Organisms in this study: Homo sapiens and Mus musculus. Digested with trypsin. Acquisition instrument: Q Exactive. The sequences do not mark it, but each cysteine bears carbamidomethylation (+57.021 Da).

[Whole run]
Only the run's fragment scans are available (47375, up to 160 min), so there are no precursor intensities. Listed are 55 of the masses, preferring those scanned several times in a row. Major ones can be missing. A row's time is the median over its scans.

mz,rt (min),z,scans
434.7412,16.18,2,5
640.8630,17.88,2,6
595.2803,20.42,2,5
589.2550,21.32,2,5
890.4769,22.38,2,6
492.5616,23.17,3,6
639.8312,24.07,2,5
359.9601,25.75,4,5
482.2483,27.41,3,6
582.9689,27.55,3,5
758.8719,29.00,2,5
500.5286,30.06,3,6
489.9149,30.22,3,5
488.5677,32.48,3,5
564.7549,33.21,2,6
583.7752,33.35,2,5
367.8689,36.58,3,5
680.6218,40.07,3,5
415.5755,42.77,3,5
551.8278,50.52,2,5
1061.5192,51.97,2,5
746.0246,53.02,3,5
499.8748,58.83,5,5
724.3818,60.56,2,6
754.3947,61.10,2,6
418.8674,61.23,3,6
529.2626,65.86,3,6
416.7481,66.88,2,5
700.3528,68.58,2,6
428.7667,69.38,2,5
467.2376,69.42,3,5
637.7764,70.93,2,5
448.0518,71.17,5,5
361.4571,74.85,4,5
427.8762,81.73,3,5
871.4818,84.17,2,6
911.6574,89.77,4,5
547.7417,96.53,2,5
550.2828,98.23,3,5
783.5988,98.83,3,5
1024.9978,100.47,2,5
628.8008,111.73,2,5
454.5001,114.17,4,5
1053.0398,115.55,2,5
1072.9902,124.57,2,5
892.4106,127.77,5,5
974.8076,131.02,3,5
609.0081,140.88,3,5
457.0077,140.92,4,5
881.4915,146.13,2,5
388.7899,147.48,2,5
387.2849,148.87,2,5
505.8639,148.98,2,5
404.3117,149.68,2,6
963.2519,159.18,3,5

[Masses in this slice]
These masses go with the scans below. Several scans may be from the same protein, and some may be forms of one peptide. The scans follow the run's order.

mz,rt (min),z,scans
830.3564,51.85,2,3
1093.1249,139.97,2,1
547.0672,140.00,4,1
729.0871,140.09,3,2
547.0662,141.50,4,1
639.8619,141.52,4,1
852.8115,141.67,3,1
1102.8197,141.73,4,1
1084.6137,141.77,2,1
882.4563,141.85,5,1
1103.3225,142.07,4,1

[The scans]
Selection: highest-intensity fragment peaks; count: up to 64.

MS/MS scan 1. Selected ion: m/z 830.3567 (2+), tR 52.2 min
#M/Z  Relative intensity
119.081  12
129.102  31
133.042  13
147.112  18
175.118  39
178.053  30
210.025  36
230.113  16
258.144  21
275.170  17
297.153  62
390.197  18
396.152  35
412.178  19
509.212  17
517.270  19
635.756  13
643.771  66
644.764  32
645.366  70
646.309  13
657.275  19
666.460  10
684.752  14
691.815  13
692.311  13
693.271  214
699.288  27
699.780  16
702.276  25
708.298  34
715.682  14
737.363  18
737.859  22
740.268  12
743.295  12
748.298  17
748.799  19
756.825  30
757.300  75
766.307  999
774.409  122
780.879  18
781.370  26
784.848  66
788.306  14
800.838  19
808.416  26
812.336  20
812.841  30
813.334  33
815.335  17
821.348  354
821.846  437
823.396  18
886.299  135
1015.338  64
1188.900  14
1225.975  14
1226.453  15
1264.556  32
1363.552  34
Shortlist:
1. FPESCQDEVRDQK plus a sodium ion in place of a proton (+21.982 Da), site not determined (probable)
Source protein: Clustered mitochondria protein homolog (Cluh, Q5SW19, Mus musculus)
Peak labels:
129.102 → y1-H2O
133.042 → Imm-C(cam)
147.112 → y1
258.144 → y2-NH3
275.170 → y2
390.197 → y3
396.152 → b3
635.756 → b10++
645.366 → y5
684.752 → b11-NH3++
693.271 → b11++
699.288 → y11-H2O++
699.780 → y11-NH3++
708.298 → y11++
748.298 → b12-H2O++
748.799 → b12-H2O++ M+1
756.825 → y12++
757.300 → b12++
774.409 → y6
821.348 → precursor-H2O++
821.846 → precursor-NH3++
886.299 → b7
1015.338 → b8
1264.556 → y10

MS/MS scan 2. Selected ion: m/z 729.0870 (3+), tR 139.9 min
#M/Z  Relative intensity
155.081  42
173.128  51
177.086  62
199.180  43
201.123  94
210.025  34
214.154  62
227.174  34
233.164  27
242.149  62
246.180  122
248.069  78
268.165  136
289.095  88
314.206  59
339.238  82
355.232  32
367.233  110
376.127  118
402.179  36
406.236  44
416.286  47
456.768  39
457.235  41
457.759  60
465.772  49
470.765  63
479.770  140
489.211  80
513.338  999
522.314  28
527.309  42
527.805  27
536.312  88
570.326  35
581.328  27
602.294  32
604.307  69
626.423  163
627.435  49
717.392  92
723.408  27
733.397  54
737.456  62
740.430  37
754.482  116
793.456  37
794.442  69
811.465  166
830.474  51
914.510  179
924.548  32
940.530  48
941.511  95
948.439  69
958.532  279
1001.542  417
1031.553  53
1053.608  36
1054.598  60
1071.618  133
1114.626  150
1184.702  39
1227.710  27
Shortlist:
1. QLLKDAAAFLLSCQIPGLVK (confident)
Source protein: Clustered mitochondria protein homolog (Cluh, Q5SW19, Mus musculus)
Peak labels:
155.081 → internal PG
173.128 → internal LS-CO
199.180 → internal LL-CO
201.123 → internal LS
214.154 → a2
227.174 → internal LL
233.164 → b4-H2O++
242.149 → b2
246.180 → y2
248.069 → internal SC
268.165 → internal IPG
289.095 → internal CQ
314.206 → internal LLS
355.232 → b3
367.233 → internal PGLV
376.127 → internal SCQ
402.179 → internal CQI
406.236 → b8++
416.286 → y4
457.759 → y8++
470.765 → b9-H2O++
479.770 → b9++
489.211 → internal LSCQ
513.338 → y5
527.309 → b10-H2O++
536.312 → b10++
581.328 → b5-NH3
626.423 → y6
723.408 → y13++
737.456 → y7-NH3
740.430 → b7
754.482 → y7
793.456 → b8-H2O
794.442 → y15++
811.465 → b8
914.510 → y8
940.530 → b9-H2O
941.511 → b9-NH3
958.532 → b9
1001.542 → y9
1053.608 → b10-H2O
1054.598 → b10-NH3
1071.618 → b10
1114.626 → y10
1184.702 → b11
1227.710 → y11

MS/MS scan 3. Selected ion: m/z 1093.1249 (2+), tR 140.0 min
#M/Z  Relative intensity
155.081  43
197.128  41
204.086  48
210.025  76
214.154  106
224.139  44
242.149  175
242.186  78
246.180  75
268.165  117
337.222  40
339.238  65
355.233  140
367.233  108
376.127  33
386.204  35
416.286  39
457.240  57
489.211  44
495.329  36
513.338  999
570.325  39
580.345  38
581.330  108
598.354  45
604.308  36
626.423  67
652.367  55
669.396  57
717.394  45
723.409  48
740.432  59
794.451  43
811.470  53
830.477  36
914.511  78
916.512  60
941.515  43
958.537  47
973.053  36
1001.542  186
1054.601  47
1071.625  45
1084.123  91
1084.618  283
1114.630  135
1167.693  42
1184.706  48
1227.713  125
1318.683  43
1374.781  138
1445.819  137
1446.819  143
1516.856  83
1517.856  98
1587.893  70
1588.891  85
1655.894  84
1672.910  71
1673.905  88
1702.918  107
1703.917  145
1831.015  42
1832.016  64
Same neutral mass as scan 2, at another charge and at about the same time. The peaks in common include that scan's y5, y6, y8, y9, y10, y11, y13++ and y15++.
Shortlist:
1. QLLKDAAAFLLSCQIPGLVK (confident)
Source protein: Clustered mitochondria protein homolog (Cluh, Q5SW19, Mus musculus)
Peak labels:
155.081 → internal PG
214.154 → a2
224.139 → b2-H2O
242.149 → b2
242.186 → internal LK
246.180 → y2
268.165 → internal IPG
337.222 → b3-H2O
355.233 → b3
367.233 → internal PGLV
376.127 → internal SCQ
386.204 → internal KDAA
416.286 → y4
489.211 → internal LSCQ
513.338 → y5
580.345 → b5-H2O
581.330 → b5-NH3
598.354 → b5
626.423 → y6
652.367 → b6-NH3
669.396 → b6
723.409 → y13++
740.432 → b7
794.451 → y15++
811.470 → b8
914.511 → y8
941.515 → b9-NH3
958.537 → b9
1001.542 → y9
1054.601 → b10-NH3
1071.625 → b10
1084.123 → precursor-H2O++
1084.618 → precursor-NH3++
1114.630 → y10
1184.706 → b11
1227.713 → y11
1374.781 → y12
1445.819 → y13
1446.819 → y13 M+1
1516.856 → y14
1517.856 → y14 M+1
1587.893 → y15
1588.891 → y15 M+1
1655.894 → b15-NH3
1672.910 → b15
1673.905 → b15 M+1
1702.918 → y16
1703.917 → y16 M+1
1831.015 → y17
1832.016 → y17 M+1

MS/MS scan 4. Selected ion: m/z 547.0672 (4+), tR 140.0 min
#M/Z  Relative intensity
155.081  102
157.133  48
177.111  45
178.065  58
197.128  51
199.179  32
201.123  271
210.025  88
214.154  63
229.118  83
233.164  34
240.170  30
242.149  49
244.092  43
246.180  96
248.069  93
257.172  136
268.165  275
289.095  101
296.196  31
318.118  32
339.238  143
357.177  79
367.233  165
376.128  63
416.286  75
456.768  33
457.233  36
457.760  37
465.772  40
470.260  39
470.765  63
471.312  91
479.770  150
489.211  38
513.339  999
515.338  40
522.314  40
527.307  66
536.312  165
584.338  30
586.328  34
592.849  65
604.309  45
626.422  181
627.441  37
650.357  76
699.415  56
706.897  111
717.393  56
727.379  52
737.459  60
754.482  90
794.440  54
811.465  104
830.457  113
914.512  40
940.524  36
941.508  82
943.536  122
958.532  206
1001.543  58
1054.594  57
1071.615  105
Same neutral mass as scan 2, in a different charge state and at about the same time. Recurring here: that scan's y4, y5, y6, y7, y8, y8++, y9 and y15++.
Shortlist:
1. QLLKDAAAFLLSCQIPGLVK (confident)
Source protein: Clustered mitochondria protein homolog (Cluh, Q5SW19, Mus musculus)
Peak labels:
155.081 → internal PG
201.123 → internal LS
214.154 → a2
233.164 → b4-H2O++
242.149 → b2
246.180 → y2
248.069 → internal SC
257.172 → y5++
268.165 → internal IPG
289.095 → internal CQ
367.233 → internal PGLV
376.128 → internal SCQ
416.286 → y4
457.760 → y8++
470.765 → b9-H2O++
479.770 → b9++
489.211 → internal LSCQ
513.339 → y5
527.307 → b10-H2O++
536.312 → b10++
584.338 → b11-NH3++
592.849 → b11++
626.422 → y6
737.459 → y7-NH3
754.482 → y7
794.440 → y15++
811.465 → b8
914.512 → y8
940.524 → b9-H2O
941.508 → b9-NH3
958.532 → b9
1001.543 → y9
1054.594 → b10-NH3
1071.615 → b10

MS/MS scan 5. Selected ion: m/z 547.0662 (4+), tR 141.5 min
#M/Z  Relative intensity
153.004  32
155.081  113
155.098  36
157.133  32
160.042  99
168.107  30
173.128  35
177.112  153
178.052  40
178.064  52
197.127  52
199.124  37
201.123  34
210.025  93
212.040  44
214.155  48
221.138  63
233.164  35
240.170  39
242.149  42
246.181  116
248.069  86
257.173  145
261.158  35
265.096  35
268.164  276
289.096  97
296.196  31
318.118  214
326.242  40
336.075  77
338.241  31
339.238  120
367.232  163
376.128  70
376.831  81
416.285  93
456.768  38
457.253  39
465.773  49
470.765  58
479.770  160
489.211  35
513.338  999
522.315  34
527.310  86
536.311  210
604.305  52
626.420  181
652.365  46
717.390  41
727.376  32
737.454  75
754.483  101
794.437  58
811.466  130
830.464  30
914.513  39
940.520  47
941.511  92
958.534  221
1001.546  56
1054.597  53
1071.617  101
The same neutral mass as scan 3, in a different charge state, but 2 min later. The peaks in common include scan 3's b10, y2, y4, y5, y6, y8, y9 and y15++.
Shortlist:
1. QLLKDAAAFLLSCQIPGLVK (confident)
Source protein: Clustered mitochondria protein homolog (Cluh, Q5SW19, Mus musculus)
Peak labels:
155.081 → internal PG
173.128 → internal LS-CO
201.123 → internal LS
214.155 → a2
233.164 → b4-H2O++
242.149 → b2
246.181 → y2
248.069 → internal SC
257.173 → y5++
261.158 → internal FL
268.164 → internal IPG
289.096 → internal CQ
367.232 → internal PGLV
376.128 → internal SCQ
416.285 → y4
470.765 → b9-H2O++
479.770 → b9++
489.211 → internal LSCQ
513.338 → y5
527.310 → b10-H2O++
536.311 → b10++
626.420 → y6
652.365 → b6-NH3
737.454 → y7-NH3
754.483 → y7
794.437 → y15++
811.466 → b8
914.513 → y8
940.520 → b9-H2O
941.511 → b9-NH3
958.534 → b9
1001.546 → y9
1054.597 → b10-NH3
1071.617 → b10

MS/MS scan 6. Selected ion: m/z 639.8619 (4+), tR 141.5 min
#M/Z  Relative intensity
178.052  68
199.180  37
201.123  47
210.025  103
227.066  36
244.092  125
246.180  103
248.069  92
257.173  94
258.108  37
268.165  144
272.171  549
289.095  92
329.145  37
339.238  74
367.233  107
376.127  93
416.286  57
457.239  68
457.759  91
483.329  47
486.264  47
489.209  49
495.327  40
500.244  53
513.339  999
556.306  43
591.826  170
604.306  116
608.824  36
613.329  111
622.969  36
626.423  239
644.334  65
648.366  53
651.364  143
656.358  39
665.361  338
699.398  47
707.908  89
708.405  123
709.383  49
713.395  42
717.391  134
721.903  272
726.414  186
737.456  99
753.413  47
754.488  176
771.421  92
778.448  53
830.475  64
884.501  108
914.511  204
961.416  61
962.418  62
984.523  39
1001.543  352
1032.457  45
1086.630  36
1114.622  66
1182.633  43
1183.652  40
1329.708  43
Against scan 4, the neutral mass is about 371.18 Da heavier. Recurring here: that scan's y4, y5, y5++, y6, y7, y8, y8++ and y9. Moved by the same mass, divided by the ion's charge: that scan's b2 to 613.329 (b5 here), b9 to 1329.708 (b12 here), b9++ to 665.361 (b12++ here), b10++ to 721.903 (b13++ here), b11++ to 778.448 (b14++ here).
Shortlist:
1. DQKQLLKDAAAFLLSCQIPGLVK (confident)
Source protein: Clustered mitochondria protein homolog (Cluh, Q5SW19, Mus musculus)
Peak labels:
201.123 → internal LS
227.066 → b2-NH3
244.092 → b2
246.180 → y2
248.069 → internal SC
257.173 → y5++
258.108 → internal DAA
268.165 → internal IPG
289.095 → internal CQ
329.145 → internal DAAA
367.233 → internal PGLV
376.127 → internal SCQ
416.286 → y4
457.759 → y8++
483.329 → internal KQLL
489.209 → internal LSCQ
500.244 → b4
513.339 → y5
556.306 → b10++
591.826 → b11++
613.329 → b5
626.423 → y6
644.334 → b17+++
656.358 → b12-H2O++
665.361 → b12++
708.405 → b6-H2O
709.383 → b6-NH3
713.395 → b13-NH3++
721.903 → b13++
726.414 → b6
737.456 → y7-NH3
754.488 → y7
778.448 → b14++
914.511 → y8
984.523 → y9-NH3
1001.543 → y9
1114.622 → y10
1329.708 → b12

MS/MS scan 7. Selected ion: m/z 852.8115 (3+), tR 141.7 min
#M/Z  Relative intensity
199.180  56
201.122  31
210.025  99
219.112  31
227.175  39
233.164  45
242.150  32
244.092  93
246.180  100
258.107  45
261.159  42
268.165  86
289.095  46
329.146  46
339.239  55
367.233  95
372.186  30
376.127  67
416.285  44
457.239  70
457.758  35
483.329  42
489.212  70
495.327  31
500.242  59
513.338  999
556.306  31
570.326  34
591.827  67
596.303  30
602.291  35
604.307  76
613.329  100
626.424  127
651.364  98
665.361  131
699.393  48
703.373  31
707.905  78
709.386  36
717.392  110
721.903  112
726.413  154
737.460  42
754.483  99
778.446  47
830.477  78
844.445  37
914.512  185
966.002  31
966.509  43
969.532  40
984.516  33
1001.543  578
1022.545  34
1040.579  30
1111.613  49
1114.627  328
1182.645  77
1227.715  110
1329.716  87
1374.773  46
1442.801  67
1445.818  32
The same neutral mass as scan 6, at another charge and at about the same time. Shared peaks include scan 6's y4, y5, y6, y7, y8, y8++, y9 and y10.
Shortlist:
1. DQKQLLKDAAAFLLSCQIPGLVK (confident)
Source protein: Clustered mitochondria protein homolog (Cluh, Q5SW19, Mus musculus)
Peak labels:
199.180 → internal LL-CO
201.122 → internal LS
219.112 → internal AF
227.175 → internal LL
233.164 → internal FL-CO
242.150 → internal QL
244.092 → b2
246.180 → y2
258.107 → internal DAA
261.159 → internal FL
268.165 → internal IPG
289.095 → internal CQ
329.146 → internal DAAA
367.233 → internal PGLV
372.186 → b3
376.127 → internal SCQ
416.285 → y4
457.758 → y8++
483.329 → internal KQLL
489.212 → internal LSCQ
500.242 → b4
513.338 → y5
556.306 → b10++
591.827 → b11++
596.303 → b5-NH3
613.329 → b5
626.424 → y6
665.361 → b12++
709.386 → b6-NH3
721.903 → b13++
726.413 → b6
737.460 → y7-NH3
754.483 → y7
778.446 → b14++
914.512 → y8
966.002 → b17++
966.509 → b17++ M+1
969.532 → b8
984.516 → y9-NH3
1001.543 → y9
1022.545 → b18++
1040.579 → b9
1111.613 → b10
1114.627 → y10
1182.645 → b11
1227.715 → y11
1329.716 → b12
1374.773 → y12
1442.801 → b13
1445.818 → y13

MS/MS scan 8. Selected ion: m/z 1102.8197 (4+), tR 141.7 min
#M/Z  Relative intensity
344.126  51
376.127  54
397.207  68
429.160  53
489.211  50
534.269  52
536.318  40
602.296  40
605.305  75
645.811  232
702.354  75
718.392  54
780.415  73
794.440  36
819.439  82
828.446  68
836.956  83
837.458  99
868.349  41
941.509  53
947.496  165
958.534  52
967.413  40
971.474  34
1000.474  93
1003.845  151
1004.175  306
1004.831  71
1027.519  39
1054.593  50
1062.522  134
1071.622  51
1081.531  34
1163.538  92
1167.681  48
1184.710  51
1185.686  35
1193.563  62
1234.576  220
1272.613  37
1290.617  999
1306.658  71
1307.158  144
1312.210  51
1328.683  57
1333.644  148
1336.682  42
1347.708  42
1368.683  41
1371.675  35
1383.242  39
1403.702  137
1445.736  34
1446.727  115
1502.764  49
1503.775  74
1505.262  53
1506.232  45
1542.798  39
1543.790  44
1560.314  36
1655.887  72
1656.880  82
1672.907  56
Relative to scan 4, this peptide measures about 2223.01 Da heavier. Recurring here: scan 4's b9, b10 and b10++. Moved by the same mass, divided by the ion's charge: that scan's y5++ to 1368.683 (y25++ here).
Shortlist:
1. QLLKDAAAFLLSCQIPGLVKDCTEYAVLPMDGATLAEVMR (probable)
Source protein: Clustered mitochondria protein homolog (Cluh, Q5SW19, Mus musculus)
Peak labels:
344.126 → internal PMD
376.127 → internal SCQ
489.211 → internal LSCQ
534.269 → y4
536.318 → b10++
605.305 → y5
645.811 → y12++
702.354 → y13++
718.392 → y6
780.415 → b14++
794.440 → b8-NH3
819.439 → y7
828.446 → b15-NH3++
836.956 → b15++
837.458 → b15++ M+1
941.509 → b9-NH3
947.496 → y9
958.534 → b9
1054.593 → b10-NH3
1062.522 → y10
1071.622 → b10
1167.681 → b11-NH3
1184.710 → b11
1193.563 → y11
1272.613 → y12-H2O
1290.617 → y12
1336.682 → b24++
1368.683 → y25++
1403.702 → y13
1502.764 → y14
1503.775 → y14 M+1
1542.798 → b14-NH3
1543.790 → b14-NH3 M+1
1655.887 → b15-NH3
1656.880 → b15-NH3 M+1
1672.907 → b15

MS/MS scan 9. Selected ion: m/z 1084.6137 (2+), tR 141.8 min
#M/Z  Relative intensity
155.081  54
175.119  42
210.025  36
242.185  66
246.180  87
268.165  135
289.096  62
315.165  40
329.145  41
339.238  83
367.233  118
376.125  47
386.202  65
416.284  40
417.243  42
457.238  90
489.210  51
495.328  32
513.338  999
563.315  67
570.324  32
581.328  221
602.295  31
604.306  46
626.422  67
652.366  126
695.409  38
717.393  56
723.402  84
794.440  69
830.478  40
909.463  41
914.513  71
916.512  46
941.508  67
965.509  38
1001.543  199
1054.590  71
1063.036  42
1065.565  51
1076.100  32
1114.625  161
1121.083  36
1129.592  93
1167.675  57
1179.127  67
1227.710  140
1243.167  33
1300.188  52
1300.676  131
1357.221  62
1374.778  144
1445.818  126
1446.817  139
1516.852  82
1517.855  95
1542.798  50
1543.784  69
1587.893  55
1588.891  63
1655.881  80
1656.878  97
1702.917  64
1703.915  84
Against scan 3, this peptide measures about 17.02 Da lighter. Shared peaks include scan 3's y9, y10, y11, y12, y13, y14, y15 and y16. Shifted by that mass: scan 3's b5 to 581.328, b6 to 652.366, b7 to 723.402, b8 to 794.440, b9 to 941.508.
Shortlist:
1. [-17.0265]-QLLKDAAAFLLSCQIPGLVK (confident)
Source protein: Clustered mitochondria protein homolog (Cluh, Q5SW19, Mus musculus)
Peak labels:
155.081 → internal PG
242.185 → internal LK
246.180 → y2
268.165 → internal IPG
289.096 → internal CQ
315.165 → internal KDA
329.145 → internal DAAA
367.233 → internal PGLV
376.125 → internal SCQ
386.202 → internal KDAA
416.284 → y4
489.210 → internal LSCQ
513.338 → y5
563.315 → b5-H2O
581.328 → b5
626.422 → y6
652.366 → b6
695.409 → a7
723.402 → b7
794.440 → b8
914.513 → y8
941.508 → b9
1001.543 → y9
1054.590 → b10
1076.100 → precursor-NH3++
1114.625 → y10
1167.675 → b11
1227.710 → y11
1374.778 → y12
1445.818 → y13
1446.817 → y13 M+1
1516.852 → y14
1517.855 → y14 M+1
1542.798 → b14
1587.893 → y15
1588.891 → y15 M+1
1655.881 → b15
1656.878 → b15 M+1
1702.917 → y16
1703.915 → y16 M+1

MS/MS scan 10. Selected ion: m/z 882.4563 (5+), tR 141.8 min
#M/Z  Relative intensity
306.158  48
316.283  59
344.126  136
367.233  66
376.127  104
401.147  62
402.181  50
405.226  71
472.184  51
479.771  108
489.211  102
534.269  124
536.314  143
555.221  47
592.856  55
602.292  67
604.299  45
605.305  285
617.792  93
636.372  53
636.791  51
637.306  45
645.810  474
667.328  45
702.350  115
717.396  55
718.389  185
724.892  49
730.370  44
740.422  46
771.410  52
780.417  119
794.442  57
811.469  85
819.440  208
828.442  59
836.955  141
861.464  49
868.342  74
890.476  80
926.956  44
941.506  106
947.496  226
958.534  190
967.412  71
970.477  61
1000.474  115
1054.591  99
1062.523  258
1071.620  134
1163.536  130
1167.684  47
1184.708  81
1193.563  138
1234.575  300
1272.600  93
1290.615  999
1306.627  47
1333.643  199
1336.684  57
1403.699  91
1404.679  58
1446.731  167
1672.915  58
Same neutral mass as scan 8, in a different charge state and at about the same time. Recurring here: that scan's y7, y9, y10, y11, y12, y12++, y13 and y13++.
Shortlist:
1. QLLKDAAAFLLSCQIPGLVKDCTEYAVLPMDGATLAEVMR (confident)
Source protein: Clustered mitochondria protein homolog (Cluh, Q5SW19, Mus musculus)
Peak labels:
306.158 → y2
344.126 → internal PMD
367.233 → internal PGLV
376.127 → internal SCQ
401.147 → internal PMDG
402.181 → internal CQI
405.226 → y3
472.184 → internal PMDGA
479.771 → b9++
489.211 → internal LSCQ
534.269 → y4
536.314 → b10++
592.856 → b11++
605.305 → y5
636.372 → b12++
637.306 → y12-NH3++
645.810 → y12++
702.350 → y13++
718.389 → y6
740.422 → b7
771.410 → b14-H2O++
780.417 → b14++
794.442 → b8-NH3
811.469 → b8
819.440 → y7
828.442 → b15-NH3++
836.955 → b15++
890.476 → y8
941.506 → b9-NH3
947.496 → y9
958.534 → b9
1054.591 → b10-NH3
1062.523 → y10
1071.620 → b10
1167.684 → b11-NH3
1184.708 → b11
1193.563 → y11
1272.600 → y12-H2O
1290.615 → y12
1336.684 → b24++
1403.699 → y13
1672.915 → b15

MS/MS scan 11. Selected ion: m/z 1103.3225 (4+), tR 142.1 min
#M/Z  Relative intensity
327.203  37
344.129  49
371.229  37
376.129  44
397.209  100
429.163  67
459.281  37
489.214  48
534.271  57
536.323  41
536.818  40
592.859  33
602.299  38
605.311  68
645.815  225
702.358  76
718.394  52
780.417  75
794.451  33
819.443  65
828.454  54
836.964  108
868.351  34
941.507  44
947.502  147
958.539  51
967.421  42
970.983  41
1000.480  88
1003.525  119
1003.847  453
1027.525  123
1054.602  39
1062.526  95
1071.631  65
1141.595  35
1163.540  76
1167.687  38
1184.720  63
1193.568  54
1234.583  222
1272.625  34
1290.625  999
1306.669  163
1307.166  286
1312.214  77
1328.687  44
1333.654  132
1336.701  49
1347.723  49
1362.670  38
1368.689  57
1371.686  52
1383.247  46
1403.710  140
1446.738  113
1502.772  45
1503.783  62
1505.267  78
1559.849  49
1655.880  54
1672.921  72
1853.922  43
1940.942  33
Shortlist:
1. QLLKDAAAFLLSCQIPGLVKDCTEYAVLPMDGATLAEVMR selected as M+2 (probable)
Source protein: Clustered mitochondria protein homolog (Cluh, Q5SW19, Mus musculus)
Peak labels:
344.129 → internal PMD
376.129 → internal SCQ
489.214 → internal LSCQ
534.271 → y4
536.323 → b10++
592.859 → b11++
605.311 → y5
645.815 → y12++
702.358 → y13++
718.394 → y6
780.417 → b14++
794.451 → b8-NH3
819.443 → y7
828.454 → b15-NH3++
836.964 → b15++
941.507 → b9-NH3
947.502 → y9
958.539 → b9
1054.602 → b10-NH3
1062.526 → y10
1071.631 → b10
1167.687 → b11-NH3
1184.720 → b11
1193.568 → y11
1272.625 → y12-H2O
1290.625 → y12
1336.701 → b24++
1368.689 → y25++
1403.710 → y13
1502.772 → y14
1503.783 → y14 M+1
1559.849 → b14
1655.880 → b15-NH3
1672.921 → b15

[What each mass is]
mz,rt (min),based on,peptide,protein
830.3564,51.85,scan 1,FPESCQDEVRDQK with a sodium ion in place of a proton (+21.982 Da); the site is not settled,Cluh
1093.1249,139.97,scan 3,QLLKDAAAFLLSCQIPGLVK,Cluh
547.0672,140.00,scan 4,QLLKDAAAFLLSCQIPGLVK,Cluh
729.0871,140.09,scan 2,QLLKDAAAFLLSCQIPGLVK,Cluh
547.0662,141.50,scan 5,QLLKDAAAFLLSCQIPGLVK,Cluh
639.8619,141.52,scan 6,DQKQLLKDAAAFLLSCQIPGLVK,Cluh
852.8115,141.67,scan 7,DQKQLLKDAAAFLLSCQIPGLVK,Cluh
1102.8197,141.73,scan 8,QLLKDAAAFLLSCQIPGLVKDCTEYAVLPMDGATLAEVMR,Cluh
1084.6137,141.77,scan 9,[-17.0265]-QLLKDAAAFLLSCQIPGLVK,Cluh
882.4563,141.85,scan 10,QLLKDAAAFLLSCQIPGLVKDCTEYAVLPMDGATLAEVMR,Cluh
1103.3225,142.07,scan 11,QLLKDAAAFLLSCQIPGLVKDCTEYAVLPMDGATLAEVMR selected as M+2,Cluh

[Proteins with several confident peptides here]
- Scans 1, 2, 3, 4, 5, 6, 7, 8, 9, 10 and 11: 4 peptides of Clustered mitochondria protein homolog (Cluh, Q5SW19, Mus musculus). These scans cover residues 730-782 of its 1315 residues.